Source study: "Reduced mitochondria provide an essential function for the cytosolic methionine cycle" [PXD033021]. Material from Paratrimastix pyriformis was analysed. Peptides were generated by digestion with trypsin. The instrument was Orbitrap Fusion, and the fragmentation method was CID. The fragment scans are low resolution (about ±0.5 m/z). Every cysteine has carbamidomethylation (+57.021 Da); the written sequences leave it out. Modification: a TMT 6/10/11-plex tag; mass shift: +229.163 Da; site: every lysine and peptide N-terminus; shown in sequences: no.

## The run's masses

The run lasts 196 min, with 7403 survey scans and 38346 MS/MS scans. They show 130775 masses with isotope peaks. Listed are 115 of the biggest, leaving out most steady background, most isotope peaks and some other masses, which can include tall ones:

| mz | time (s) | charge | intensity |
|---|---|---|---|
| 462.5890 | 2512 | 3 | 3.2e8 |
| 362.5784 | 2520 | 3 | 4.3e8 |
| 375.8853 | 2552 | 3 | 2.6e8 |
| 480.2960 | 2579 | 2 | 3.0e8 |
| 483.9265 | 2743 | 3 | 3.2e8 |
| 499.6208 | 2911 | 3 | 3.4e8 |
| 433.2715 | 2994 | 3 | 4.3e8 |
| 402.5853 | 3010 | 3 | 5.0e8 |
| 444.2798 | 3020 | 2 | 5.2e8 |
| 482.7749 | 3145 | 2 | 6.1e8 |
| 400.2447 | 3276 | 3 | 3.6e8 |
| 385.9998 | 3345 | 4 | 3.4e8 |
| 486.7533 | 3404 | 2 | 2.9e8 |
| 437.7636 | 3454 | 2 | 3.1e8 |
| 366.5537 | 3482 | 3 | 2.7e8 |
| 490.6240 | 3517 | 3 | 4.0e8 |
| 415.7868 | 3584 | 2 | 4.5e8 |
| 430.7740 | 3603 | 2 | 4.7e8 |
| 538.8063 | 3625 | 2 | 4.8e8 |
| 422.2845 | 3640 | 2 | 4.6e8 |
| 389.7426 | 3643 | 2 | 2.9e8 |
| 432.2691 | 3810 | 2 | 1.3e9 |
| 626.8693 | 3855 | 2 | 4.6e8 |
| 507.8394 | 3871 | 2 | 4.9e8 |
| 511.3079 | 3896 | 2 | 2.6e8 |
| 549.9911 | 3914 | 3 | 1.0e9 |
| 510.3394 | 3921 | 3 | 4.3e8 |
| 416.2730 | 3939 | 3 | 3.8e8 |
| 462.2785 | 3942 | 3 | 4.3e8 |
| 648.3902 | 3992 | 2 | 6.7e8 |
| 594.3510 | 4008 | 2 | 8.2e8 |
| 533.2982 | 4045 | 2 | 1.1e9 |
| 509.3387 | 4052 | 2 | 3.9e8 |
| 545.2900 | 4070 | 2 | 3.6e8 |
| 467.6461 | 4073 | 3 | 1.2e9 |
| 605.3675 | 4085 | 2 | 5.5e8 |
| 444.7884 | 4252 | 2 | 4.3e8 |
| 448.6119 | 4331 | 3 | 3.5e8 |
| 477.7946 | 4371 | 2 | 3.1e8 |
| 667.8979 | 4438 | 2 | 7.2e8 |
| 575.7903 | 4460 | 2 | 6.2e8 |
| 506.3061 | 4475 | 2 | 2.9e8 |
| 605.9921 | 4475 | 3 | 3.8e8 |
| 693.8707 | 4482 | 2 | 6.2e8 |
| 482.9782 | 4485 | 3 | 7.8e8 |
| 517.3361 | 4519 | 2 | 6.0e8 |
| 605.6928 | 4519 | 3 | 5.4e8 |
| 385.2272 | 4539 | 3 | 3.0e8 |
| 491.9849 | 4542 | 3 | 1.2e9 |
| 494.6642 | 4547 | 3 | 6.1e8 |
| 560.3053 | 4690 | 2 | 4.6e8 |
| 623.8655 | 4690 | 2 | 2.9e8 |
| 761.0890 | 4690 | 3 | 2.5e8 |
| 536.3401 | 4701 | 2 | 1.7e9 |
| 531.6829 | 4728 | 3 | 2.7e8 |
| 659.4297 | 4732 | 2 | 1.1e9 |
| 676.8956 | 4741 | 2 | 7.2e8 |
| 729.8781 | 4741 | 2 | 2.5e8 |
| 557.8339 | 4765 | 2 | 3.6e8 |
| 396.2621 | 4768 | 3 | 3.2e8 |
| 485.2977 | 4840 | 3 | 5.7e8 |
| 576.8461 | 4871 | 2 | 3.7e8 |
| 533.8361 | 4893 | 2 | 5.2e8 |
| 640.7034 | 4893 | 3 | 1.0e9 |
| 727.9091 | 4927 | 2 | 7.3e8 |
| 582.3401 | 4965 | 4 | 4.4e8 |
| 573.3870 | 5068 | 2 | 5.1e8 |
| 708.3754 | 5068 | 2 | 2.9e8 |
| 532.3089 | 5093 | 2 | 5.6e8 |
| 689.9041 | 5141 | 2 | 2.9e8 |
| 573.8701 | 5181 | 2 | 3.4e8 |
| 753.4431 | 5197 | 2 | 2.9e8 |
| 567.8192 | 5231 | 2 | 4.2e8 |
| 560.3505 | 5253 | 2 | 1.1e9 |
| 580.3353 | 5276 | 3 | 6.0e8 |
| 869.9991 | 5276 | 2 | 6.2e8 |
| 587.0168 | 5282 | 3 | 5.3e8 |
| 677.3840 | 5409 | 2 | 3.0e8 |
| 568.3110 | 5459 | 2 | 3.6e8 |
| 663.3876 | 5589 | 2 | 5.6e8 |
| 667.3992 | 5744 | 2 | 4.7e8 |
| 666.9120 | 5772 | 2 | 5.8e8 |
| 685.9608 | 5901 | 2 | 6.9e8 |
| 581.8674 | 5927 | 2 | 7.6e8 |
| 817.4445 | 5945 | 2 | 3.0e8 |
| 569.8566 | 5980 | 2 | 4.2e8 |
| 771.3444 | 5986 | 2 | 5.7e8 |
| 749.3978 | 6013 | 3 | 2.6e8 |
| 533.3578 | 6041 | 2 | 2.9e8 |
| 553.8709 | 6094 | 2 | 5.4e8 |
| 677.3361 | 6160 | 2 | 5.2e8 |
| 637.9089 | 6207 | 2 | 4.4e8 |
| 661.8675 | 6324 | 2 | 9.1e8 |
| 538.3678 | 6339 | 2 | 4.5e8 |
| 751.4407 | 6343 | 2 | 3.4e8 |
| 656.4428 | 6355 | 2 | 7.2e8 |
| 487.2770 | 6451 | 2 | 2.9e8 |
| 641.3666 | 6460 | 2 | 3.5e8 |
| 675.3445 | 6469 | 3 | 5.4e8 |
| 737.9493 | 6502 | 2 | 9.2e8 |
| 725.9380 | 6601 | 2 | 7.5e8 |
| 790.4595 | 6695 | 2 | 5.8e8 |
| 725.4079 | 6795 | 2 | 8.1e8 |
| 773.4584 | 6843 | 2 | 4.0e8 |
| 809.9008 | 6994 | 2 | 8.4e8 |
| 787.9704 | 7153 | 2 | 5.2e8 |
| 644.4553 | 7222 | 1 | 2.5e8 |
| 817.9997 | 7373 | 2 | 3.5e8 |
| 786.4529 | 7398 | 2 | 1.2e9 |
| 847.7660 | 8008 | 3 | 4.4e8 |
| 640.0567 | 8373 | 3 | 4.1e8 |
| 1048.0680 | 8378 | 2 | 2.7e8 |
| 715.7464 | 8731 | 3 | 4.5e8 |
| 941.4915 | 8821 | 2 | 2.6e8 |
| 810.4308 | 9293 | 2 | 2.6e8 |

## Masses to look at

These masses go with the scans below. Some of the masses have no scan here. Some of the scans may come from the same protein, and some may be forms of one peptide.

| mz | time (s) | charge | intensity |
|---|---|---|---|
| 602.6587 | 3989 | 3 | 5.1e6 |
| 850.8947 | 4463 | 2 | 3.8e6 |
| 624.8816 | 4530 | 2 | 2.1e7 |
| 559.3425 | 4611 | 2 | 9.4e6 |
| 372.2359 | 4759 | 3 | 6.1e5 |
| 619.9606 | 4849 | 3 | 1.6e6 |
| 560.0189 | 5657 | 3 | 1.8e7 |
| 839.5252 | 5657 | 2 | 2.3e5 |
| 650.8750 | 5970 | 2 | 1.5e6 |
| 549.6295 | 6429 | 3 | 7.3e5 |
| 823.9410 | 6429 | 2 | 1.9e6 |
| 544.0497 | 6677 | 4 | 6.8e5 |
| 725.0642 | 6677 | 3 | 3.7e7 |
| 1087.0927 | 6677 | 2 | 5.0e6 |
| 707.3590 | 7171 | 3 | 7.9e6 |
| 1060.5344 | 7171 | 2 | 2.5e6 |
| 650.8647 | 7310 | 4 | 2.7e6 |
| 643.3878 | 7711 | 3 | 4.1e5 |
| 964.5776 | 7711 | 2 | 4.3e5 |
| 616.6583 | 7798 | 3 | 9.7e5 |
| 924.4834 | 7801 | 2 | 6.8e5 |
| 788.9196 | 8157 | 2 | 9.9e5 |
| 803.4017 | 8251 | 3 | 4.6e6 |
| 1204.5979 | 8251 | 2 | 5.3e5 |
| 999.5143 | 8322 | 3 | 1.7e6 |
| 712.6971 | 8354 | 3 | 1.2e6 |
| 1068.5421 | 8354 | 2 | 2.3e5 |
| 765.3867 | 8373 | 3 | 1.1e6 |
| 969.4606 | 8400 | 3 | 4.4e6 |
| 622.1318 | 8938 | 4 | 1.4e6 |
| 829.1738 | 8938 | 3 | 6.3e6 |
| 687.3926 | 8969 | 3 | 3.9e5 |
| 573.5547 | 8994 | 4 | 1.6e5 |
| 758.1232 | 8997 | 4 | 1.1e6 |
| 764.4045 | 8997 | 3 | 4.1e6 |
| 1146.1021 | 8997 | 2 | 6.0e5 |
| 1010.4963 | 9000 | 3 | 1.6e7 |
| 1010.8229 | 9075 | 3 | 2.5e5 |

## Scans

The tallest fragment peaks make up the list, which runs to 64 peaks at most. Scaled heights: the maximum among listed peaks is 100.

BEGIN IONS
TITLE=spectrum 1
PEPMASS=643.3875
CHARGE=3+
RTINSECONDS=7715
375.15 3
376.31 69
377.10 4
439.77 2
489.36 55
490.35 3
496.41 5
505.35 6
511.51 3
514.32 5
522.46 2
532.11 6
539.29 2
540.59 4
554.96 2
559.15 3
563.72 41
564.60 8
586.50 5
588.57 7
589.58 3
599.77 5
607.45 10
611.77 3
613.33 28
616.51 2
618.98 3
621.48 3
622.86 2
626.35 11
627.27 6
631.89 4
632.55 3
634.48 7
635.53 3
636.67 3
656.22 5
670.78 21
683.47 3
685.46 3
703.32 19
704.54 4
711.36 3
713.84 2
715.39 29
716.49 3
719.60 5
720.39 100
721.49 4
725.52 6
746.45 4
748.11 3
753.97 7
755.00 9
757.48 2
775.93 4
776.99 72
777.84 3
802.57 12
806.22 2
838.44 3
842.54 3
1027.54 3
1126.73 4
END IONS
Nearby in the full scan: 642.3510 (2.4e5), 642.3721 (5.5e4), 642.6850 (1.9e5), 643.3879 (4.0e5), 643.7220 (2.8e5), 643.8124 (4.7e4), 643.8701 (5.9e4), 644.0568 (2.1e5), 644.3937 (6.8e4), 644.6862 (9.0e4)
Annotation:
- 376.31: y(1)
- 489.36: y(2)
- 490.35: y(2) isotope
- 563.72: b(9) 2+
- 586.50: b(4)
- 588.57: y(3)
- 589.58: y(3) isotope
- 607.45: y(9) 2+
- 613.33: b(10) 2+
- 670.78: b(11) 2+
- 685.46: y(4)-H2O
- 703.32: y(4)
- 715.39: b(5)
- 716.49: b(5) isotope
- 720.39: b(12) 2+
- 776.99: b(13) 2+
- 802.57: y(5)
- 1027.54: b(8)
- 1126.73: b(9)
ID: GSVLEPSQVVDVLK
ID confidence: almost certain, 99%
Competing matches: none close

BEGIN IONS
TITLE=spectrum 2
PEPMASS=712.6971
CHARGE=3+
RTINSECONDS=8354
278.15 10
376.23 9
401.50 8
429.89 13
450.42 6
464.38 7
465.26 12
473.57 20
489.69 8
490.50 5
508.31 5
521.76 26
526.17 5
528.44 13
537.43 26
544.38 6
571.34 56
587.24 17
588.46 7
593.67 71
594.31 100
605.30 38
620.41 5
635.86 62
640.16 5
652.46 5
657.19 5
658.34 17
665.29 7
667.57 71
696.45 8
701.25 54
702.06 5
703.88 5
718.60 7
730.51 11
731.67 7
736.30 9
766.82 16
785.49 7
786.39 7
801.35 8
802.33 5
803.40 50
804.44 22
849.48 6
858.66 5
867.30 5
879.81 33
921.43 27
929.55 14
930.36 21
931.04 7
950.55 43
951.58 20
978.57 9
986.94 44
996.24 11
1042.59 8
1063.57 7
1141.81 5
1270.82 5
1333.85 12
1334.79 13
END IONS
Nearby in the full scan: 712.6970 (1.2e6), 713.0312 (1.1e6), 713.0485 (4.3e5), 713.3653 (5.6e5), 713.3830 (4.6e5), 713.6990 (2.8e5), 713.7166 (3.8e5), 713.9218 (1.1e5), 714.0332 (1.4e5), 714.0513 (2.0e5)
Annotation:
- 278.15: y(2)
- 401.50: b(6) 2+
- 429.89: b(7) 2+
- 450.42: y(4)
- 473.57: b(3) or b(8) 2+
- 528.44: b(9)-H2O 2+
- 537.43: b(9) 2+
- 544.38: b(4)
- 594.31: b(10) 2+
- 658.34: b(11)-H2O 2+
- 667.57: b(11) 2+
- 730.51: b(5)
- 785.49: y(7)-H2O
- 786.39: y(7)-NH3
- 801.35: b(6)
- 803.40: y(7)
- 804.44: y(7) isotope
- 858.66: b(7)
- 879.81: b(15) 2+
- 930.36: b(16) 2+
- 950.55: y(8)
- 951.58: y(8) isotope
- 986.94: b(17)-H2O 2+
- 1063.57: y(9)
- 1333.85: b(11)
ID: AATAWAGSQLFPQQATMQ
ID confidence: highly likely, 90%
Competing matches: none close

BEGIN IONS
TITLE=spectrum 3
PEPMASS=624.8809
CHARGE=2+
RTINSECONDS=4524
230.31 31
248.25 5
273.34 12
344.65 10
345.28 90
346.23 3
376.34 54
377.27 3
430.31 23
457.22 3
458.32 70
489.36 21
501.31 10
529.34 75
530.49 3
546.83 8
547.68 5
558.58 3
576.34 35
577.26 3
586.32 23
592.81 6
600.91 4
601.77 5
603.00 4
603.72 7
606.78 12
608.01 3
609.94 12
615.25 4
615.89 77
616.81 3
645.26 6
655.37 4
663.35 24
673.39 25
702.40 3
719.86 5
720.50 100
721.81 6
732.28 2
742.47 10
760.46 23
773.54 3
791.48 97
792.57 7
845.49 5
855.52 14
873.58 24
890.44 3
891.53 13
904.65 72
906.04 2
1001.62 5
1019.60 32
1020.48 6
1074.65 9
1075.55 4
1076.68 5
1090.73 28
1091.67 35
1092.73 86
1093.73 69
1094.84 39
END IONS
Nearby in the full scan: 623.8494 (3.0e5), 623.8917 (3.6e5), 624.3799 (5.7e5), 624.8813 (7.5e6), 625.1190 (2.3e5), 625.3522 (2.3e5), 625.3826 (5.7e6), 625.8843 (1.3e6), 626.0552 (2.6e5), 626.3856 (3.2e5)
Annotation:
- 345.28: b(1)
- 376.34: y(1)
- 377.27: y(1) isotope
- 430.31: a(2)
- 458.32: b(2)
- 489.36: y(2)
- 501.31: a(3)
- 529.34: b(3)
- 530.49: b(3) isotope
- 576.34: y(3)
- 577.26: y(3) isotope
- 586.32: b(4)
- 615.89: p-H2O 2+
- 655.37: b(5)-H2O
- 663.35: y(4)
- 673.39: b(5)
- 702.40: y(5)-H2O
- 720.50: y(5)
- 742.47: b(6)-H2O
- 760.46: b(6)
- 773.54: y(6)-H2O
- 791.48: y(6)
- 792.57: y(6) isotope
- 845.49: a(7)
- 855.52: b(7)-H2O
- 873.58: b(7)
- 904.65: y(7)
ID: DLAGSSLK
ID confidence: almost certain, 99%
Competing matches: none close

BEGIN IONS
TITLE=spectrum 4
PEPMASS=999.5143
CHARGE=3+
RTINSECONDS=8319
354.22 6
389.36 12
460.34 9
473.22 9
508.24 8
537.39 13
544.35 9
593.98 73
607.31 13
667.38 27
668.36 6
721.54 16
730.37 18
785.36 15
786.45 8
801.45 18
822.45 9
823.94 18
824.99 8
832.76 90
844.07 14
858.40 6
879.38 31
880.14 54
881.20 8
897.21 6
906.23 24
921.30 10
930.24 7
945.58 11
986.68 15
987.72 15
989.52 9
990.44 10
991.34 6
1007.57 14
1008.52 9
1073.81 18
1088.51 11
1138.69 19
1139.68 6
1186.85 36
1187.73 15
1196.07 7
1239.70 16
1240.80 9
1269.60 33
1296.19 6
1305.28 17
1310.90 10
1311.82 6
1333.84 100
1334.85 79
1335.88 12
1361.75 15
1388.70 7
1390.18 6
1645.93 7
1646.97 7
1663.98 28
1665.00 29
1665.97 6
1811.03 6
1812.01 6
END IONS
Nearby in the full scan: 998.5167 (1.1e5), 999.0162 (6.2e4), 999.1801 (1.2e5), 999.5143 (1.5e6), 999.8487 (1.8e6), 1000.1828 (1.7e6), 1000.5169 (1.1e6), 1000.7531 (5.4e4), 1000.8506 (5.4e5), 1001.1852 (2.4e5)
Against scan 2, the neutral mass is about 860.45 Da heavier. Recurring here: scan 2's b(4), b(5), b(6), b(7), b(9) 2+, b(10) 2+, b(11) and b(16) 2+. Shifted by that mass: scan 2's y(2) to 1138.69 (y(10) here), y(4) to 1310.90 (y(12) here), y(7) to 1663.98 (y(15) here), y(8) to 1811.03 (y(16) here).
Annotation:
- 354.22: b(2)-H2O
- 389.36: y(3)
- 460.34: y(4)
- 537.39: b(9) 2+
- 544.35: b(4)
- 593.98: b(10) 2+
- 607.31: y(5)
- 721.54: y(6)
- 730.37: b(5)
- 801.45: b(6)
- 822.45: y(7)
- 832.76: y(15) 2+
- 844.07: b(14) 2+
- 858.40: b(7)
- 879.38: y(8) or b(15) 2+
- 897.21: y(16)-H2O 2+
- 906.23: y(16) 2+
- 921.30: b(16)-H2O 2+
- 930.24: b(16) 2+
- 945.58: b(8)
- 986.68: b(17)-H2O 2+
- 989.52: y(9)-H2O
- 1007.57: y(9)
- 1008.52: y(9) isotope
- 1073.81: b(9)
- 1088.51: b(19) 2+
- 1138.69: y(10)
- 1139.68: y(10) isotope
- 1186.85: b(10)
- 1187.73: b(10) isotope
- 1196.07: b(21) 2+
- 1239.70: y(11)
- 1240.80: y(11) isotope
- 1269.60: b(22) 2+
- 1310.90: y(12)
- 1311.82: y(12) isotope
- 1333.84: b(11)
- 1334.85: b(11) isotope
- 1645.93: y(15)-H2O
- 1646.97: y(15)-H2O isotope
- 1663.98: y(15)
- 1665.00: y(15) isotope
- 1811.03: y(16)
- 1812.01: y(16) isotope
ID: AATAWAGSQLFPQQATMQGTNFALTR
ID confidence: almost certain, 99%
Competing matches: none close

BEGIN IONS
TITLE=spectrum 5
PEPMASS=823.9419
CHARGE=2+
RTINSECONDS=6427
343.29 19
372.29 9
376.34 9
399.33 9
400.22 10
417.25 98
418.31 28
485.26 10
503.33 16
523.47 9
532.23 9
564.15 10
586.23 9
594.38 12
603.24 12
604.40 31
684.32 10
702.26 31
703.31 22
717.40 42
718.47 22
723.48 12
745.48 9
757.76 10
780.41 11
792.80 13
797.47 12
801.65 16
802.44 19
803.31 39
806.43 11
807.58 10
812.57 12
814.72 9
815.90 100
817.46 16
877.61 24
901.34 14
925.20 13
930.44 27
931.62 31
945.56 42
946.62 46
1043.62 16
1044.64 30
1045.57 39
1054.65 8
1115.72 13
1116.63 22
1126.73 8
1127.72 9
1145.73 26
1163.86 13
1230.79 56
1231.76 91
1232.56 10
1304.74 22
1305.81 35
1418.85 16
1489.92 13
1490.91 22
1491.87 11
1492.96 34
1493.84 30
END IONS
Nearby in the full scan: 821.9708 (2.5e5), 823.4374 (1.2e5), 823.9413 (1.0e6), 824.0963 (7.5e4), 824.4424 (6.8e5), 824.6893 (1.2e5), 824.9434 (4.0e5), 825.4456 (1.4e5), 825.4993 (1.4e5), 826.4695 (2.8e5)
Annotation:
- 343.29: b(1)
- 399.33: y(3)-H2O
- 400.22: y(3)-NH3
- 417.25: y(3)
- 418.31: y(3) isotope
- 485.26: b(2)-H2O
- 503.33: b(2)
- 532.23: y(4)
- 586.23: y(5)-NH3 or b(3)-H2O
- 603.24: y(5)
- 604.40: b(3)
- 702.26: y(6)
- 717.40: b(4)
- 718.47: b(4) isotope
- 815.90: p-NH3 2+
- 930.44: y(8)
- 945.56: b(6)
- 1043.62: y(9)
- 1044.64: b(7)
- 1115.72: b(8)
- 1230.79: b(9)
- 1304.74: y(11)
ID: LCTIVEVADQNR
ID confidence: almost certain, 99%
Competing matches: none close

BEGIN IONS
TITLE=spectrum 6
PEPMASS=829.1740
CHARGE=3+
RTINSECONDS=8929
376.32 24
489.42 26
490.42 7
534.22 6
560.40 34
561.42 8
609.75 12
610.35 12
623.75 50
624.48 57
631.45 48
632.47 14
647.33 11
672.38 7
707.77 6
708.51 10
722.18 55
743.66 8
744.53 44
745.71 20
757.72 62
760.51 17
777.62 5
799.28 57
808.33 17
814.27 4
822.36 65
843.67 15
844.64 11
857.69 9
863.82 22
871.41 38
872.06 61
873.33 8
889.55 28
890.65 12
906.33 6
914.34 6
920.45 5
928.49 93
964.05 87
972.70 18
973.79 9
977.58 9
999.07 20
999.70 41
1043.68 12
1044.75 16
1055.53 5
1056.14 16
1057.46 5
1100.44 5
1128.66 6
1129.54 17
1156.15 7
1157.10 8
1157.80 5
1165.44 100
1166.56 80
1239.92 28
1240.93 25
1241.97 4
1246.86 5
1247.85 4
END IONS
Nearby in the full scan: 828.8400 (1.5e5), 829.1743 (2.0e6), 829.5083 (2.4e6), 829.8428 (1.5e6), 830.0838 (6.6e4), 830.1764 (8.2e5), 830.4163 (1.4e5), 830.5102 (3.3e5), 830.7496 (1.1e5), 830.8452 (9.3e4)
Annotation:
- 376.32: y(1)
- 489.42: y(2)
- 490.42: y(2) isotope
- 534.22: b(3)
- 560.40: y(3)
- 561.42: y(3) isotope
- 631.45: y(4)
- 632.47: y(4) isotope
- 647.33: b(4)
- 672.38: b(8) 2+
- 722.18: b(9) 2+
- 744.53: y(5)
- 745.71: y(5) isotope
- 757.72: b(10) 2+
- 760.51: b(5)
- 799.28: y(11) 2+
- 822.36: b(11) 2+
- 843.67: y(6)
- 844.64: y(6) isotope
- 863.82: y(12) 2+
- 871.41: b(12) 2+ or b(6)-H2O
- 889.55: b(6)
- 890.65: b(6) isotope
- 928.49: b(13) 2+
- 964.05: b(14) 2+
- 972.70: y(7)
- 973.79: y(7) isotope
- 999.07: b(15) 2+
- 1043.68: y(8)
- 1055.53: b(16) 2+
- 1100.44: y(16) 2+
- 1239.92: y(10)
- 1240.93: y(10) isotope
- 1246.86: b(7)
- 1247.85: b(7) isotope
ID: GSCLIEKPVAEVLAALK
ID confidence: almost certain, 99%
Competing matches: none close

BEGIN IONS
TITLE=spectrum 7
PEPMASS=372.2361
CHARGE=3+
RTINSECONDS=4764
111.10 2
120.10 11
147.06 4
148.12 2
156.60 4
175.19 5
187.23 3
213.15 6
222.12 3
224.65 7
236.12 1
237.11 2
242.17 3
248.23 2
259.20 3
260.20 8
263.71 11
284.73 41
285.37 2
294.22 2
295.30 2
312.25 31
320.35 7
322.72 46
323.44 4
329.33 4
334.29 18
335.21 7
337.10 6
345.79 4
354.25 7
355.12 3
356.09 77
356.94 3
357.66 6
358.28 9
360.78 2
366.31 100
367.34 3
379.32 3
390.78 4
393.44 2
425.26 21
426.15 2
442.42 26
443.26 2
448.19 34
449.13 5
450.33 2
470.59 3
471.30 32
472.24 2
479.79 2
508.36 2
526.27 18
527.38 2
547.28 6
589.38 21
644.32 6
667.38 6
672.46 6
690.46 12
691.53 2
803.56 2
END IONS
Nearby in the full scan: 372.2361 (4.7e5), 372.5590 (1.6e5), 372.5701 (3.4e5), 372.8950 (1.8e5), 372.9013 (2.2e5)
Annotation:
- 120.10: F immonium
- 156.60: y(2) 2+
- 175.19: y(1)
- 263.71: y(4) 2+
- 312.25: y(2)
- 329.33: b(1)
- 345.79: b(4) 2+
- 366.31: p-H2O 3+
- 425.26: y(3)
- 426.15: y(3) isotope
- 442.42: b(2)
- 443.26: b(2) isotope
- 526.27: y(4)
- 527.38: y(4) isotope
- 589.38: b(3)
- 672.46: b(4)-H2O
- 690.46: b(4)
- 691.53: b(4) isotope
- 803.56: b(5)
ID: VLFTIHR
ID confidence: almost certain, 99%
Competing matches: none close

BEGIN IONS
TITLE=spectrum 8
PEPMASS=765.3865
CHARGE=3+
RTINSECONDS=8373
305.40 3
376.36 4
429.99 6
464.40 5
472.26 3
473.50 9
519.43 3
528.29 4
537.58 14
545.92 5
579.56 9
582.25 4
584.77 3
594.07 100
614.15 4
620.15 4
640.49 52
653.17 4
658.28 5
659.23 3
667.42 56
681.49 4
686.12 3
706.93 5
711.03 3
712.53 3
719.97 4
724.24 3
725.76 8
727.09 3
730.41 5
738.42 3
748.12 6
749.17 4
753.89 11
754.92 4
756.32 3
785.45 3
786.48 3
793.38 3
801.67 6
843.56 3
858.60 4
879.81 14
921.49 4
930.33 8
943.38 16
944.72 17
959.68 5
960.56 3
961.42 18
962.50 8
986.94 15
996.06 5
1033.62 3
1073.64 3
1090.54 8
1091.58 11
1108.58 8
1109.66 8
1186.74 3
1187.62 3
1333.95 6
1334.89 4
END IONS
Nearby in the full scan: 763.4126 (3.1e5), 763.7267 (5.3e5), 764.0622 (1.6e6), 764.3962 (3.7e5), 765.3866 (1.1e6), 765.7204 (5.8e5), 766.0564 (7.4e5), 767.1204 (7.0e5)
Compared with scan 2, the neutral mass is about 158.07 Da heavier. The peaks in common include that scan's b(6), b(7), b(10) 2+, b(11), b(11) 2+, b(15) 2+ and b(16) 2+. Shifted by that mass: that scan's y(7) to 961.42 (y(9) here), y(8) to 1108.58 (y(10) here).
Annotation:
- 305.40: y(3)
- 473.50: b(3)
- 519.43: y(5)-H2O
- 537.58: y(5) or b(9) 2+
- 594.07: b(10) 2+
- 667.42: b(11) 2+
- 712.53: b(5)-H2O
- 801.67: b(6)
- 858.60: b(7)
- 879.81: b(15) 2+
- 930.33: b(16) 2+
- 944.72: y(9)-NH3
- 961.42: y(9)
- 962.50: y(9) isotope
- 986.94: b(17)-H2O 2+
- 1073.64: b(9)
- 1091.58: y(10)-NH3
- 1108.58: y(10)
- 1186.74: b(10)
- 1187.62: b(10) isotope
- 1333.95: b(11)
- 1334.89: b(11) isotope
ID: AATAWAGSQLFPQQATMQGT
ID confidence: highly likely, 90%
Competing matches: none close

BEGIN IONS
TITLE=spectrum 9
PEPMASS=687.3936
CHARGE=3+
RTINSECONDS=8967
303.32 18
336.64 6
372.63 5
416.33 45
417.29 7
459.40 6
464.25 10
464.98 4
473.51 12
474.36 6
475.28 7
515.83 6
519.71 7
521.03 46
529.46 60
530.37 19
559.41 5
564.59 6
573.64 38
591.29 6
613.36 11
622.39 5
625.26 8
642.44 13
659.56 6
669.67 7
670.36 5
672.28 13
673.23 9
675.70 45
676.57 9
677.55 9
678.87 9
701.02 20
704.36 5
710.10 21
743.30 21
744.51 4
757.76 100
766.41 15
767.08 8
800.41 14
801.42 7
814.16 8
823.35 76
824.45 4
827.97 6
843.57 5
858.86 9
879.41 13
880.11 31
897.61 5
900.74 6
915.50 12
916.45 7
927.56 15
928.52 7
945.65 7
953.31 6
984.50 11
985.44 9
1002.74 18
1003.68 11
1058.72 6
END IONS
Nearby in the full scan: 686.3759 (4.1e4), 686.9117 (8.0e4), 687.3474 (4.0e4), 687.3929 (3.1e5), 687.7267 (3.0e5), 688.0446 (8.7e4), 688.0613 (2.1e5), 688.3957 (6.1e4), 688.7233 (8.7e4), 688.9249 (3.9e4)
Annotation:
- 303.32: y(2)
- 416.33: y(3)
- 417.29: y(3) isotope
- 521.03: b(8)-H2O 2+
- 529.46: y(4)
- 530.37: y(4) isotope
- 573.64: b(9) 2+
- 642.44: y(5)
- 672.28: b(4)
- 701.02: b(12)-H2O 2+
- 710.10: b(12) 2+
- 743.30: y(6) or b(5)
- 757.76: b(13)-H2O 2+
- 766.41: b(13) 2+
- 800.41: y(7)
- 801.42: y(7) isotope
- 814.16: b(14)-H2O 2+
- 823.35: b(14) 2+
- 879.41: b(15) 2+
- 915.50: y(8)
- 916.45: y(8) isotope
- 927.56: b(7)-H2O
- 928.52: b(7)-H2O isotope
- 945.65: b(7)
- 1002.74: y(9)
- 1003.68: y(9) isotope
- 1058.72: b(8)
ID: MIVVADSLSDGTLLLQR
ID confidence: almost certain, 99%
Competing matches: none close

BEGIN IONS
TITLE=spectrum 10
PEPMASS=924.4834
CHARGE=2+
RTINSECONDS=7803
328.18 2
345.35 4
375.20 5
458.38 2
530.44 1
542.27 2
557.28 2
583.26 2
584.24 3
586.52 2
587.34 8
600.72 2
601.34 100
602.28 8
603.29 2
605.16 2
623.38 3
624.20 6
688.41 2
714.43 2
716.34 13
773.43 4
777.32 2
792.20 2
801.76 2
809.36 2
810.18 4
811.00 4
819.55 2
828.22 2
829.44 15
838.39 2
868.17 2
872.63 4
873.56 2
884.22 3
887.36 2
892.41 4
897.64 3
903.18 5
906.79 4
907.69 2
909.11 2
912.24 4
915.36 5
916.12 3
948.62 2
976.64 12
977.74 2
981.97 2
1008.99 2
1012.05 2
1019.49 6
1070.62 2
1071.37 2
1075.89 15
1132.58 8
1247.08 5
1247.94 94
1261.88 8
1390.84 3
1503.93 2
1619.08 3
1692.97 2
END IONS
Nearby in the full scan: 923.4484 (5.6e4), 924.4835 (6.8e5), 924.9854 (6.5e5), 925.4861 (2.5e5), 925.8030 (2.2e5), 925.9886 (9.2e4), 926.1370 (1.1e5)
Annotation:
- 345.35: b(1)
- 375.20: y(3)
- 458.38: b(2)
- 583.26: y(5)-H2O
- 584.24: y(5)-NH3
- 587.34: b(3)
- 601.34: y(5)
- 602.28: y(5) isotope
- 688.41: a(4)
- 716.34: y(6) or b(4)
- 773.43: y(7)
- 829.44: b(5)
- 976.64: b(6)
- 977.74: b(6) isotope
- 1019.49: y(9)
- 1132.58: y(10) or b(8)
- 1390.84: y(12)
ID: DLEEIFVGDPETVR
ID confidence: almost certain, 99%
Competing matches: none close

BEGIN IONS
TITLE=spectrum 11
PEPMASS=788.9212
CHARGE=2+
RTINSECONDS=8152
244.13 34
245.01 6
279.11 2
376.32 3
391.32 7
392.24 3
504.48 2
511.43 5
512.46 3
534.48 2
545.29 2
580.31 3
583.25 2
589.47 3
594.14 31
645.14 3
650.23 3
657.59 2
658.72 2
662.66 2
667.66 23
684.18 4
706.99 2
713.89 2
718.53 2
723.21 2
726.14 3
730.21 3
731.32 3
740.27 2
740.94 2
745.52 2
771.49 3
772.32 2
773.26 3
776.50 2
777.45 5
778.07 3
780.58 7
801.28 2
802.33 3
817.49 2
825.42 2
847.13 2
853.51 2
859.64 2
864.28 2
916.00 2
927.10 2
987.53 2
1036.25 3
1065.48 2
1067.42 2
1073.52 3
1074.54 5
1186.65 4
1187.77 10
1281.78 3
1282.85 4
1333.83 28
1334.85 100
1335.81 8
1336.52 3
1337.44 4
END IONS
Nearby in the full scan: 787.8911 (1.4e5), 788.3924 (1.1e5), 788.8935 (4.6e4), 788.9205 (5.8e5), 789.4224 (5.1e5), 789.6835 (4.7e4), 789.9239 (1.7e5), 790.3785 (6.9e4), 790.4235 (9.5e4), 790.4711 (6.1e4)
Compared with scan 2, the neutral mass is about 559.24 Da lighter. Recurring here: that scan's b(6) and b(11). Shifted by that mass: that scan's y(7) to 244.13 (y(2) here), y(8) to 391.32 (y(3) here).
Annotation:
- 244.13: y(2)
- 391.32: y(3)
- 392.24: y(3) isotope
- 776.50: y(7)
- 801.28: b(6)
- 1073.52: b(9)
- 1186.65: b(10)
- 1187.77: y(11)-H2O
- 1333.83: b(11)
ID: AATAWAGSQLFPQ
ID confidence: about even, 50%
Competing matches: something unlisted, about even, 50%

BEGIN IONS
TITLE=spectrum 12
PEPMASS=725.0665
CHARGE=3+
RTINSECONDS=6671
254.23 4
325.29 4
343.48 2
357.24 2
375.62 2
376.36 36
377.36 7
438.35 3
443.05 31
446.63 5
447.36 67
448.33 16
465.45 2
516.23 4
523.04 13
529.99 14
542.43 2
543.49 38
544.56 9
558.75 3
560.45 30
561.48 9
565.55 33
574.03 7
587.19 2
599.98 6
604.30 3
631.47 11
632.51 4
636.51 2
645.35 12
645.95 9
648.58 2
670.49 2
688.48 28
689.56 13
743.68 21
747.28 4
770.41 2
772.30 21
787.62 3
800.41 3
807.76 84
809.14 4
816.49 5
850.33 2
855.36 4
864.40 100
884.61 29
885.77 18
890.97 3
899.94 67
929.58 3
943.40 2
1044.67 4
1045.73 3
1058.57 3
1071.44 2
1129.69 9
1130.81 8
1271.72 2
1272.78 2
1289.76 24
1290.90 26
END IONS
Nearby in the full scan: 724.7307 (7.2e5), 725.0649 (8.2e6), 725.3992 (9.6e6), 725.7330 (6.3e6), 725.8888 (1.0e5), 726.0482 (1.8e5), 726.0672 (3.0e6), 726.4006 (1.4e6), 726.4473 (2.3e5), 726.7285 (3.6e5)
Annotation:
- 376.36: y(1)
- 377.36: y(1) isotope
- 443.05: y(7) 2+
- 447.36: y(2)
- 448.33: y(2) isotope
- 523.04: y(8) 2+
- 529.99: b(7) 2+
- 542.43: y(3)-H2O
- 543.49: b(3)
- 544.56: b(3) isotope
- 560.45: y(3)
- 561.48: y(3) isotope
- 565.55: b(8) 2+
- 631.47: y(4)
- 632.51: y(4) isotope
- 636.51: b(9)-H2O 2+
- 645.35: b(9) 2+
- 670.49: y(5)-H2O
- 688.48: y(5)
- 689.56: y(5) isotope
- 743.68: b(11) 2+
- 772.30: b(12) 2+
- 787.62: y(6)
- 800.41: b(5)
- 807.76: b(13) 2+
- 864.40: b(14) 2+
- 884.61: y(7)
- 885.77: y(7) isotope
- 899.94: b(15) 2+
- 929.58: b(6)
- 1044.67: y(8)
- 1045.73: y(8) isotope
- 1058.57: b(7)
- 1129.69: b(8)
- 1271.72: b(9)-H2O
- 1272.78: b(9)-H2O isotope
- 1289.76: b(9)
ID: LTVPCEEACPVGAIAK
ID confidence: almost certain, 99%
Competing matches: none close

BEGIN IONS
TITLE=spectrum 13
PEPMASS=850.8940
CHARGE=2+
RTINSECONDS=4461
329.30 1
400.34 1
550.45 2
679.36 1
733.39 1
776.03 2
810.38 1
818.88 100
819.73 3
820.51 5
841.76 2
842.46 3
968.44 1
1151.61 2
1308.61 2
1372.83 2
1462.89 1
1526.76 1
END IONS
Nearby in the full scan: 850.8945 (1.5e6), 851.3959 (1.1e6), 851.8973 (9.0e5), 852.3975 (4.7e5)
Annotation:
- 329.30: b(1)
- 400.34: b(2)
- 550.45: y(4)
- 679.36: y(5)
- 733.39: b(5)
- 1151.61: b(8)
- 1526.76: b(11)
ID: VAGM[+15.9949]ECEEFVER
ID confidence: highly likely, 90%
Competing matches: none close

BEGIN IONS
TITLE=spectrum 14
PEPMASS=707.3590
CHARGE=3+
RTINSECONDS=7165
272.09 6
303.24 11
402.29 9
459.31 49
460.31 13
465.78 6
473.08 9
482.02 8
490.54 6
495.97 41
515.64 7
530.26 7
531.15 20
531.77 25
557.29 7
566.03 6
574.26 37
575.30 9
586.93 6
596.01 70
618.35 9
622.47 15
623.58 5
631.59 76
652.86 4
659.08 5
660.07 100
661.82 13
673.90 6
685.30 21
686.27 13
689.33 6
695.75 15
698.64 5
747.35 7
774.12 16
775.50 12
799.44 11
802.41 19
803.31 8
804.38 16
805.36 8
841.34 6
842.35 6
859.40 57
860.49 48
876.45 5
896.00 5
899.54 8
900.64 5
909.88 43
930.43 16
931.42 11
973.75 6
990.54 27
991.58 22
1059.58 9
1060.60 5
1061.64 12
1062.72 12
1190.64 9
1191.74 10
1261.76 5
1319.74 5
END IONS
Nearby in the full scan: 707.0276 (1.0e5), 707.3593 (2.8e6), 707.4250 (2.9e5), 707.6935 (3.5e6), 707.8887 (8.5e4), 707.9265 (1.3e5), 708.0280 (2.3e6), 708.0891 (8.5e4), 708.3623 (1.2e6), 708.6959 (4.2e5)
Annotation:
- 303.24: y(2)
- 402.29: y(3)
- 459.31: y(4)
- 460.31: y(4) isotope
- 465.78: y(9) 2+
- 495.97: b(6) 2+
- 530.26: y(10) 2+
- 566.03: y(11) 2+
- 574.26: y(5)
- 575.30: y(5) isotope
- 586.93: b(8)-H2O 2+
- 596.01: b(8) 2+
- 618.35: b(3)
- 622.47: b(9)-H2O 2+
- 631.59: b(9) 2+
- 659.08: y(12) 2+
- 660.07: b(10) 2+
- 685.30: y(6)-H2O
- 747.35: b(4)
- 774.12: b(12) 2+
- 802.41: y(7)
- 803.31: y(7) isotope
- 804.38: b(5)
- 805.36: b(5) isotope
- 841.34: y(8)-H2O
- 842.35: y(8)-NH3
- 859.40: y(8)
- 909.88: b(15) 2+
- 930.43: y(9)
- 931.42: y(9) isotope
- 973.75: b(16) 2+
- 990.54: b(6)
- 1059.58: y(10)
- 1060.60: y(10) isotope
- 1061.64: b(7)
- 1190.64: b(8)
- 1261.76: b(9)
ID: FLQEGWAEAGVEDGVQR
ID confidence: almost certain, 99%
Competing matches: none close

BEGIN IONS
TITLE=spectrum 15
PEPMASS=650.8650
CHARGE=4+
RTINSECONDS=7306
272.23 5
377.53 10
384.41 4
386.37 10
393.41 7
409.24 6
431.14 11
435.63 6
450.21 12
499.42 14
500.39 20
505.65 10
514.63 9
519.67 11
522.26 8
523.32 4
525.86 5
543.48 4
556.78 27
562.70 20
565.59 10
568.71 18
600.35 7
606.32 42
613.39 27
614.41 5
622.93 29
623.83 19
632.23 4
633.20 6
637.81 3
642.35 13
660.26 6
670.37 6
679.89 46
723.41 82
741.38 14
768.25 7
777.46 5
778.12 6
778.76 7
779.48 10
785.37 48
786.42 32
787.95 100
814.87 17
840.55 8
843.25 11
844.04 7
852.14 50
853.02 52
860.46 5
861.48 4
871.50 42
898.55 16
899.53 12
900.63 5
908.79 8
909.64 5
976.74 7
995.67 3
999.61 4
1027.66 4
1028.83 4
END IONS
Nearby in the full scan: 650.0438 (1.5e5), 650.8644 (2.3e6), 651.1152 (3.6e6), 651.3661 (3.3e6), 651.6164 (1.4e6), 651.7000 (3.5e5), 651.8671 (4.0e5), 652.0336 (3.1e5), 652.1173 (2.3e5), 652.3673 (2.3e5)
Annotation:
- 272.23: y(2)
- 386.37: b(2)
- 409.24: y(3)
- 499.42: b(3)
- 522.26: y(4)
- 523.32: y(4) isotope
- 565.59: y(9) 2+
- 568.71: y(14) 3+
- 606.32: y(15) 3+
- 613.39: b(4)
- 614.41: b(4) isotope
- 642.35: a(5)
- 679.89: y(11) 2+
- 723.41: y(12) 2+
- 785.37: b(6)
- 814.87: b(13) 2+
- 852.14: y(14) 2+
- 860.46: y(7)
- 861.48: y(7) isotope
- 898.55: b(7)
- 908.79: y(15) 2+
- 1027.66: b(8)
ID: GVLNGDIEESIDRLPIQLHPR
ID confidence: almost certain, 99%
Competing matches: none close

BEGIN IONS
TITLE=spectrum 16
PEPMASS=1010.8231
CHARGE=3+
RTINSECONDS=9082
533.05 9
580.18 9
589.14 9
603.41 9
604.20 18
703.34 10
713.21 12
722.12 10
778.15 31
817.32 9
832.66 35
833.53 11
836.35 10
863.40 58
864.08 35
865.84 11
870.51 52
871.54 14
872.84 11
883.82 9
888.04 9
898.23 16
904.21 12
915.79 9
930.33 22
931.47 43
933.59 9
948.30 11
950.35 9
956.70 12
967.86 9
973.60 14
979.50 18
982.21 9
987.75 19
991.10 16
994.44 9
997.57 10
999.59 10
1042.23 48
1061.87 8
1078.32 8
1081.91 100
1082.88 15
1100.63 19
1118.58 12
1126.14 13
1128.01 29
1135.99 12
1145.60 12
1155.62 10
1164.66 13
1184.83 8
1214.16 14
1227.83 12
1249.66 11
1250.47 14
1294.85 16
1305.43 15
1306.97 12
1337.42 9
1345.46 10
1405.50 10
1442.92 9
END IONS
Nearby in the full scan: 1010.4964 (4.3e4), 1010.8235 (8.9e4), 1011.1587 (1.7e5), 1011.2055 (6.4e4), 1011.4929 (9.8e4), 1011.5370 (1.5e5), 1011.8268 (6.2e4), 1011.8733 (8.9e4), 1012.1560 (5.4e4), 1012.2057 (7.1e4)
Annotation:
- 533.05: y(4)
- 604.20: y(5)
- 703.34: y(6) or b(4)
- 817.32: b(5)
- 832.66: y(7)
- 833.53: y(7) isotope
- 863.40: b(13) 2+
- 931.47: y(8)
- 933.59: y(16) 2+
- 997.57: y(17) 2+
- 1145.60: y(10)
- 1155.62: b(18)-H2O 2+ or y(20)-H2O 2+
- 1164.66: y(20) 2+ or b(18) 2+
- 1214.16: b(19) 2+
- 1249.66: b(20) 2+
- 1294.85: b(9)
- 1305.43: y(11)
ID: VCTLNYGQEFGNLCTIVEVADQ[+0.9840]NR
ID confidence: about even, 45%
Competing matches: VCTLNYGQEFGNLCTIVEVADQN[+0.9840]R, about even, 45%

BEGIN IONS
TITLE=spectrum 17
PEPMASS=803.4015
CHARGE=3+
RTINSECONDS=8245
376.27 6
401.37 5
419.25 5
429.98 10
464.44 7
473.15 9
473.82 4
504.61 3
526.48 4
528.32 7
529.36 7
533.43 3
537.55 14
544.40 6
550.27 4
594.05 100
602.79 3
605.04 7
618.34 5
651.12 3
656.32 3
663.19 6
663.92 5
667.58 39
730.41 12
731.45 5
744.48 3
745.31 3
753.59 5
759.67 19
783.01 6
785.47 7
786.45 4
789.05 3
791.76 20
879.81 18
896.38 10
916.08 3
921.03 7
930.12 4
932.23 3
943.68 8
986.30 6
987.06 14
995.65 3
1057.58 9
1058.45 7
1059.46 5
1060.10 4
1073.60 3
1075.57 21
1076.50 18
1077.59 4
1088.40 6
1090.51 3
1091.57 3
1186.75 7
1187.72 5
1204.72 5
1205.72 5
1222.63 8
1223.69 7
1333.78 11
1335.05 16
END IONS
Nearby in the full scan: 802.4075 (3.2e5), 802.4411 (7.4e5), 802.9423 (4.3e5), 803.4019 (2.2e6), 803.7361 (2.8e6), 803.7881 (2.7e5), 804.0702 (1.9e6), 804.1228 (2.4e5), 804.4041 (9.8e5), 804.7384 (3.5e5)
Relative to scan 8, the neutral mass is about 114.05 Da heavier. Shared peaks include scan 8's b(9), b(10), b(10) 2+, b(11), b(11) 2+, b(15) 2+ and b(16) 2+. Shifted by that mass: that scan's y(3) to 419.25 (y(4) here), y(9) to 1075.57 (y(10) here), y(10) to 1222.63 (y(11) here).
Annotation:
- 419.25: y(4)
- 429.98: b(7) 2+
- 526.48: b(4)-H2O
- 537.55: b(9) 2+
- 544.40: b(4)
- 550.27: y(5)
- 594.05: b(10) 2+
- 667.58: b(11) 2+
- 730.41: b(5)
- 731.45: b(5) isotope
- 879.81: b(15) 2+
- 930.12: b(16) 2+
- 995.65: b(17) 2+
- 1057.58: y(10)-H2O
- 1058.45: y(10)-H2O isotope
- 1073.60: b(9)
- 1075.57: y(10)
- 1076.50: y(10) isotope
- 1186.75: b(10)
- 1187.72: b(10) isotope
- 1222.63: y(11)
- 1223.69: y(11) isotope
- 1333.78: b(11)
ID: AATAWAGSQLFPQQATMQGTN
ID confidence: highly likely, 90%
Competing matches: none close

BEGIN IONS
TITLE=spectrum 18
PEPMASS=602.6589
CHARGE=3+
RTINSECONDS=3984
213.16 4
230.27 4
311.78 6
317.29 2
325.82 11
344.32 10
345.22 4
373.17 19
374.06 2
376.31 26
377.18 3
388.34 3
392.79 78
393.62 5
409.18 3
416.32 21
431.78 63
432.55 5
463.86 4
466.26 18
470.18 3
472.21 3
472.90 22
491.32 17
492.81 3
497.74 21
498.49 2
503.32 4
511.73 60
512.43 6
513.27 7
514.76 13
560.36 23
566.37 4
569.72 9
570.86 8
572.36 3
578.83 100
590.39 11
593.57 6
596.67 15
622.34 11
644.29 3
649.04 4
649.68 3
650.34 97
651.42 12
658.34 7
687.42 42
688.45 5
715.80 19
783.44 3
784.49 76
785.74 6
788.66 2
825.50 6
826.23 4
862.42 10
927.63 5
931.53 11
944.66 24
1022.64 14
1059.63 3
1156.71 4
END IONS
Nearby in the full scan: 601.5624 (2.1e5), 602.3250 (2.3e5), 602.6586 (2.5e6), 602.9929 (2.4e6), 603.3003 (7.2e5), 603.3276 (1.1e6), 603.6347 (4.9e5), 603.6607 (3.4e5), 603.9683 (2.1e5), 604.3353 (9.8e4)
Annotation:
- 317.29: b(1)
- 325.82: b(4) 2+
- 344.32: y(4) 2+
- 376.31: y(1)
- 377.18: y(1) isotope
- 388.34: a(2)
- 392.79: y(5) 2+
- 416.32: b(2)
- 431.78: b(6) 2+
- 472.90: y(6) 2+
- 491.32: y(2)
- 511.73: b(7) 2+
- 513.27: b(3)
- 560.36: b(8) 2+
- 572.36: y(3)-H2O
- 578.83: y(8) 2+
- 590.39: y(3)
- 596.67: p-H2O 3+
- 622.34: a(4)
- 650.34: b(4)
- 651.42: b(4) isotope
- 658.34: b(10) 2+
- 687.42: y(4)
- 688.45: y(4) isotope
- 715.80: b(11) 2+
- 784.49: y(5)
- 862.42: b(6)
- 944.66: y(6)
- 1022.64: b(7)
- 1059.63: y(7)
- 1156.71: y(8)
ID: SVPHPDCPPVDK
ID confidence: almost certain, 99%
Competing matches: none close

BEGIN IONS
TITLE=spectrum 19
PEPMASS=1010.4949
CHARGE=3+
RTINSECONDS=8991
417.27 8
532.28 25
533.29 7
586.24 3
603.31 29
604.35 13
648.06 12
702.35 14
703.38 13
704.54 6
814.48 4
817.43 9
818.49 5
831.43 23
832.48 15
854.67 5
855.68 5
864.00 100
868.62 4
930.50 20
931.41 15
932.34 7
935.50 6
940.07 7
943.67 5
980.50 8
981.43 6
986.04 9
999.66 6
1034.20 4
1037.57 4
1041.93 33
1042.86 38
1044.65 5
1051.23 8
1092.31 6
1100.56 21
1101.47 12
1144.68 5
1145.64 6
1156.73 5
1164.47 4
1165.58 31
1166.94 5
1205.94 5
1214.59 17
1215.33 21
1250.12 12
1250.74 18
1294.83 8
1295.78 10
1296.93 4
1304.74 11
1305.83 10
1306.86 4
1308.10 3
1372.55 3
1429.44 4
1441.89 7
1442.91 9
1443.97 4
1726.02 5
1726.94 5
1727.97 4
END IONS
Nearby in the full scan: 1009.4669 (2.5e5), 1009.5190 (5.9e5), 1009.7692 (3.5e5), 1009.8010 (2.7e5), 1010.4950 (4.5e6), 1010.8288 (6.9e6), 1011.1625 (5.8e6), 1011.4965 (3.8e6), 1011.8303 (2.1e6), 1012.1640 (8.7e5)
Compared with scan 5, the neutral mass is about 1382.59 Da heavier. Shared peaks include that scan's y(3), y(4), y(5), y(6), y(8) and y(11). Shifted by that mass: that scan's b(1) to 1726.02 (b(13) here).
Annotation:
- 417.27: y(3)
- 532.28: y(4)
- 533.29: y(4) isotope
- 586.24: y(5)-NH3
- 603.31: y(5)
- 604.35: y(5) isotope
- 648.06: b(9) 2+
- 702.35: y(6)
- 814.48: y(7)-NH3
- 817.43: b(5)
- 818.49: b(5) isotope
- 831.43: y(7)
- 832.48: y(7) isotope
- 868.62: y(15) 2+
- 930.50: y(8)
- 931.41: y(8) isotope
- 943.67: b(14) 2+
- 980.50: b(6)
- 981.43: b(6) isotope
- 1037.57: b(7)
- 1041.93: b(16)-H2O 2+
- 1144.68: y(10)
- 1165.58: b(8)
- 1214.59: b(19) 2+
- 1304.74: y(11)
- 1305.83: y(11) isotope
- 1726.02: b(13)
- 1726.94: b(13) isotope
ID: VCTLNYGQEFGNLCTIVEVADQNR
ID confidence: almost certain, 99%
Competing matches: none close

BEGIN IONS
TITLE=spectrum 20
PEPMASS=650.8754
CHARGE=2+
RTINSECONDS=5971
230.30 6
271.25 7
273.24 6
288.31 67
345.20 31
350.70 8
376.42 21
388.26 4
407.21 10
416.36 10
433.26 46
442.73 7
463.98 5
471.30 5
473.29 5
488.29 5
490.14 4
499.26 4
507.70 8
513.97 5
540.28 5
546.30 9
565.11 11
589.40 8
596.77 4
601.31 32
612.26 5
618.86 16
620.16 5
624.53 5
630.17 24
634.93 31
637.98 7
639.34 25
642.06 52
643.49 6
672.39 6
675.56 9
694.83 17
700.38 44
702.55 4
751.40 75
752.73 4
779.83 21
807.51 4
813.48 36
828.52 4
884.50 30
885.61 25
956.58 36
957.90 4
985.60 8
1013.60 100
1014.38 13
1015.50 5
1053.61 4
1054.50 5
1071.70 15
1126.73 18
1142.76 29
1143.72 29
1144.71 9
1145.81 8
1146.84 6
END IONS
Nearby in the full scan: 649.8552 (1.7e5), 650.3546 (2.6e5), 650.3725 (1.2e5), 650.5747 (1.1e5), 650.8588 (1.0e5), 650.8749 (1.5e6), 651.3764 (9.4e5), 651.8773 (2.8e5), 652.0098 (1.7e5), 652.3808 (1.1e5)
Annotation:
- 271.25: y(2)-NH3
- 288.31: y(2)
- 345.20: b(1)
- 350.70: y(6) 2+
- 388.26: a(2)
- 416.36: b(2)
- 471.30: y(4)-NH3
- 473.29: b(3)
- 488.29: y(4)
- 601.31: b(4) or y(5)
- 642.06: p-H2O 2+
- 672.39: a(5)
- 700.38: y(6) or b(5)
- 813.48: b(6)
- 828.52: y(7)
- 884.50: b(7)
- 956.58: y(9)
- 985.60: a(8)
- 1013.60: b(8)
- 1126.73: b(9)
ID: DAGQVLAELR
ID confidence: almost certain, 99%
Competing matches: none close

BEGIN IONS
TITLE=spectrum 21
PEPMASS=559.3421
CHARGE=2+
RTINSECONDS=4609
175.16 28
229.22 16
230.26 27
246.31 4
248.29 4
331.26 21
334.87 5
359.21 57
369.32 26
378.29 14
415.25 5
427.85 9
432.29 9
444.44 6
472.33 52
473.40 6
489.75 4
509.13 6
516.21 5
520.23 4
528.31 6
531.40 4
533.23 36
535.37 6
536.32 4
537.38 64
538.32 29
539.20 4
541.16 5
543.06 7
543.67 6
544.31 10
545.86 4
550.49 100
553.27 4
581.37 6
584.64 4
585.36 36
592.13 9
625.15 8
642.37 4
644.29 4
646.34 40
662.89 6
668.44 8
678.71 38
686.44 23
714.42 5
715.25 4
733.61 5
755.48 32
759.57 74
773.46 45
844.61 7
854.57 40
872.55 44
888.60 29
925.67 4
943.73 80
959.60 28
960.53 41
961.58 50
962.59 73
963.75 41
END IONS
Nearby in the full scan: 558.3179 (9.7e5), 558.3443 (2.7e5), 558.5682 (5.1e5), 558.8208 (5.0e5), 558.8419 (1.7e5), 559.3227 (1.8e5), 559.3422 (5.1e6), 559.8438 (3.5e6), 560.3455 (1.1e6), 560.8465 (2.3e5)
Annotation:
- 175.16: y(1)
- 229.22: y(2)-NH3
- 246.31: y(2)
- 331.26: a(1)
- 359.21: b(1)
- 415.25: y(4)-NH3
- 432.29: y(4)
- 444.44: a(2)
- 472.33: b(2)
- 473.40: b(2) isotope
- 516.21: y(5)-NH3
- 533.23: y(5)
- 550.49: p-H2O 2+
- 585.36: b(3)
- 646.34: y(6)
- 668.44: b(4)-H2O
- 686.44: b(4)
- 755.48: b(5)-H2O
- 759.57: y(7)
- 773.46: b(5)
- 844.61: a(6)
- 854.57: b(6)-H2O
- 872.55: b(6)
- 925.67: b(7)-H2O
ID: ELITSVAR
ID confidence: almost certain, 99%
Competing matches: none close

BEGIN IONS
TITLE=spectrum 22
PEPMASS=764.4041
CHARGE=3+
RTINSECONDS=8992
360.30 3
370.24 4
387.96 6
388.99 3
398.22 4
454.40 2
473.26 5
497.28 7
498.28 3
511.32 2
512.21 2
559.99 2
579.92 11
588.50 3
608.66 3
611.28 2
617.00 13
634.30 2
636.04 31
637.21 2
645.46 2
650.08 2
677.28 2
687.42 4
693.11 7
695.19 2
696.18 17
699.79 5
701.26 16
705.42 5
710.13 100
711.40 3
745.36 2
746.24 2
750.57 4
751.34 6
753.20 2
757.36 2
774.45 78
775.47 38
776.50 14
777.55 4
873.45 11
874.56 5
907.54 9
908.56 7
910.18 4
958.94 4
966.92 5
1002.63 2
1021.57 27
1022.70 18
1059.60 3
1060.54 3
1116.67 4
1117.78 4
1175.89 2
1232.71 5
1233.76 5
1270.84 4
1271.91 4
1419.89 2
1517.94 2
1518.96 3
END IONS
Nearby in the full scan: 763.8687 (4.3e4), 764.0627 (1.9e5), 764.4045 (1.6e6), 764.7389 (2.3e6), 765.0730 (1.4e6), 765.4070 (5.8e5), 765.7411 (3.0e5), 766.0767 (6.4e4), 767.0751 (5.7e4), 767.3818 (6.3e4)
Annotation:
- 360.30: y(3)
- 473.26: y(4)
- 588.50: b(10) 2+
- 617.00: b(11) 2+
- 634.30: b(4)
- 636.04: y(12) 2+
- 687.42: b(5)-H2O
- 693.11: y(13) 2+
- 701.26: b(12)-H2O 2+ or b(12)-NH3 2+
- 705.42: b(5)
- 710.13: b(12) 2+
- 774.45: y(7)
- 775.47: y(7) isotope
- 873.45: y(8)
- 874.56: y(8) isotope
- 907.54: b(7)
- 910.18: b(16) 2+
- 1021.57: b(8)
- 1022.70: b(8) isotope
- 1059.60: y(9)
- 1116.67: y(10)
- 1117.78: y(10) isotope
- 1232.71: b(11)
- 1270.84: y(12)
- 1271.91: y(12) isotope
- 1517.94: b(13)
- 1518.96: b(13) isotope
ID: VAYAAAMNPGGWVPGFLANR
ID confidence: almost certain, 99%
Competing matches: none close

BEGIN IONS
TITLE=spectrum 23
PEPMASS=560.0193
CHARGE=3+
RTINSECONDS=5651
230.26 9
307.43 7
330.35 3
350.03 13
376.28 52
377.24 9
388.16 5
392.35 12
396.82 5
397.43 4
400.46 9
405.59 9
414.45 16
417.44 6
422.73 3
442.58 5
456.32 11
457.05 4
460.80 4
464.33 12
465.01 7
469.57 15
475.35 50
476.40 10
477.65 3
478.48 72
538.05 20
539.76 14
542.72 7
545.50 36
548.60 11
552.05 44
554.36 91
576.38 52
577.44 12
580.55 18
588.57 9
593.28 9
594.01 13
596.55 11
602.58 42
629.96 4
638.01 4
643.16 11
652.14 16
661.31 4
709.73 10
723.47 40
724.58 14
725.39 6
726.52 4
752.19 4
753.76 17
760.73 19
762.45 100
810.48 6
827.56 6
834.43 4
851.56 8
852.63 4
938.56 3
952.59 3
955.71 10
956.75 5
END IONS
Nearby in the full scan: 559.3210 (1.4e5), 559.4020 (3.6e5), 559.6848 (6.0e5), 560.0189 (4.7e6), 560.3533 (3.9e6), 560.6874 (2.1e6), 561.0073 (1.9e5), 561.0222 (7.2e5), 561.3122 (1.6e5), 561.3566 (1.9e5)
Annotation:
- 307.43: b(3) 2+
- 376.28: y(1)
- 377.24: y(1) isotope
- 414.45: b(5) 2+
- 475.35: y(2)
- 476.40: y(2) isotope
- 478.48: b(6) 2+
- 552.05: b(7) 2+
- 554.36: p-H2O 3+
- 576.38: y(3)
- 577.44: y(3) isotope
- 602.58: b(8) 2+
- 652.14: b(9) 2+
- 723.47: y(4)
- 724.58: y(4) isotope
- 827.56: b(5)
- 851.56: y(5)
- 852.63: y(5) isotope
- 952.59: y(6)
- 955.71: b(6)
- 956.75: b(6) isotope
ID: RINLTQFTVK
ID confidence: almost certain, 99%
Competing matches: none close

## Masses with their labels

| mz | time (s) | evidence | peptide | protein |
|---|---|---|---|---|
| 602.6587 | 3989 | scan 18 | SVPHPDCPPVDK | START domain-containing protein (A0ABQ8UKN4) |
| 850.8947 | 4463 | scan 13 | VAGM[+15.9949]ECEEFVER | Fe-hydrogenase (A0ABQ8UGQ1) |
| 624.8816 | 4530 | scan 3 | DLAGSSLK | START domain-containing protein (A0ABQ8UKN4) |
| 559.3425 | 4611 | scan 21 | ELITSVAR | Fe-hydrogenase (A0ABQ8UGQ1) |
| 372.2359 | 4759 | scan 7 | VLFTIHR | ELMOD3 protein (A0ABQ8UGU4) |
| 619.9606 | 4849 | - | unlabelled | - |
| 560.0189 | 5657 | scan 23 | RINLTQFTVK | 60 ribosomal protein L14 (A0ABQ8UZG2) |
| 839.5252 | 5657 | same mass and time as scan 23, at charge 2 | RINLTQFTVK | 60 ribosomal protein L14 (A0ABQ8UZG2) |
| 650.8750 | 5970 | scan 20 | DAGQVLAELR | ELMOD3 protein (A0ABQ8UGU4) |
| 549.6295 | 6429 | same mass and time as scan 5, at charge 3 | LCTIVEVADQNR | 60 ribosomal protein L14 (A0ABQ8UZG2) |
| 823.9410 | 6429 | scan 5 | LCTIVEVADQNR | 60 ribosomal protein L14 (A0ABQ8UZG2) |
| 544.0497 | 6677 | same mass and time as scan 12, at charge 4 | LTVPCEEACPVGAIAK | Fe-hydrogenase (A0ABQ8UGQ1) |
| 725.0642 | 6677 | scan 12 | LTVPCEEACPVGAIAK | Fe-hydrogenase (A0ABQ8UGQ1) |
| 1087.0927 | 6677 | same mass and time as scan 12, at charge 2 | LTVPCEEACPVGAIAK | Fe-hydrogenase (A0ABQ8UGQ1) |
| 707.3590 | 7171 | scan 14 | FLQEGWAEAGVEDGVQR | START domain-containing protein (A0ABQ8UKN4) |
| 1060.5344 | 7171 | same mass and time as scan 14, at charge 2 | FLQEGWAEAGVEDGVQR | START domain-containing protein (A0ABQ8UKN4) |
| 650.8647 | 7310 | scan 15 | GVLNGDIEESIDRLPIQLHPR | Fe-hydrogenase (A0ABQ8UGQ1) |
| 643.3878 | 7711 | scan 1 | GSVLEPSQVVDVLK | Fe-hydrogenase (A0ABQ8UGQ1) |
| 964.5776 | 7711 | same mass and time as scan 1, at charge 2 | GSVLEPSQVVDVLK | Fe-hydrogenase (A0ABQ8UGQ1) |
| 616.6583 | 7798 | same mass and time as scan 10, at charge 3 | DLEEIFVGDPETVR | Fe-hydrogenase (A0ABQ8UGQ1) |
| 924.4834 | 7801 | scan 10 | DLEEIFVGDPETVR | Fe-hydrogenase (A0ABQ8UGQ1) |
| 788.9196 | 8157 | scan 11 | AATAWAGSQLFPQ (uncertain) | Fe-hydrogenase (A0ABQ8UGQ1), if the peptide is right |
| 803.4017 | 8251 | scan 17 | AATAWAGSQLFPQQATMQGTN | Fe-hydrogenase (A0ABQ8UGQ1) |
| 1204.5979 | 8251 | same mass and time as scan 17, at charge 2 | AATAWAGSQLFPQQATMQGTN | Fe-hydrogenase (A0ABQ8UGQ1) |
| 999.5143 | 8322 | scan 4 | AATAWAGSQLFPQQATMQGTNFALTR | Fe-hydrogenase (A0ABQ8UGQ1) |
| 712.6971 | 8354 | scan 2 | AATAWAGSQLFPQQATMQ | Fe-hydrogenase (A0ABQ8UGQ1) |
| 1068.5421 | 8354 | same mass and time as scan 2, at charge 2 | AATAWAGSQLFPQQATMQ | Fe-hydrogenase (A0ABQ8UGQ1) |
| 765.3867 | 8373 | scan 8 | AATAWAGSQLFPQQATMQGT | Fe-hydrogenase (A0ABQ8UGQ1) |
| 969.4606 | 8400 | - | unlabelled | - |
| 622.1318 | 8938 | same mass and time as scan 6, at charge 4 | GSCLIEKPVAEVLAALK | START domain-containing protein (A0ABQ8UKN4) |
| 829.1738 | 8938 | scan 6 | GSCLIEKPVAEVLAALK | START domain-containing protein (A0ABQ8UKN4) |
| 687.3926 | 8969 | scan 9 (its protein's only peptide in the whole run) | MIVVADSLSDGTLLLQR | Uncharacterized protein (A0ABQ8ULS7) (rests on one peptide) |
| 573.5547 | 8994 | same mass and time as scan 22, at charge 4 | VAYAAAMNPGGWVPGFLANR | START domain-containing protein (A0ABQ8UKN4) |
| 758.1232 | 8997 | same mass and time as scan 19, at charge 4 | VCTLNYGQEFGNLCTIVEVADQNR | 60 ribosomal protein L14 (A0ABQ8UZG2) |
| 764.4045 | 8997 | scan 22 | VAYAAAMNPGGWVPGFLANR | START domain-containing protein (A0ABQ8UKN4) |
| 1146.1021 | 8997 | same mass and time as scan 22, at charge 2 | VAYAAAMNPGGWVPGFLANR | START domain-containing protein (A0ABQ8UKN4) |
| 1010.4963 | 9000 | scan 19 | VCTLNYGQEFGNLCTIVEVADQNR | 60 ribosomal protein L14 (A0ABQ8UZG2) |
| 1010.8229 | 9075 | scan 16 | VCTLNYGQEFGNLCTIVEVADQ[+0.9840]NR (site uncertain) | 60 ribosomal protein L14 (A0ABQ8UZG2) |

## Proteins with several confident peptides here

- Scans 1, 2, 4, 8, 10, 12, 13, 15, 17 and 21: 10 peptides of Fe-hydrogenase (PAPYR_8158, A0ABQ8UGQ1). These scans cover residues 15-43, 171-186, 212-225, 274-285, 382-407 and 537-550 of its 592 residues. Scan 11 may belong here too.
- Scans 3, 6, 14, 18 and 22: 5 peptides of START domain-containing protein (PAPYR_6542, A0ABQ8UKN4). These scans cover residues 16-32, 36-43, 47-63, 125-136 and 158-177 of its 196 residues.
- Scans 5, 16, 19 and 23: 3 peptides of 60 ribosomal protein L14 (PAPYR_418, A0ABQ8UZG2). These scans cover residues 12-35 and 52-61 of its 123 residues.
- Scans 7 and 20: 2 peptides of ELMOD3 protein (PAPYR_5868, A0ABQ8UGU4). These scans cover residues 95-101 and 226-235 of its 382 residues.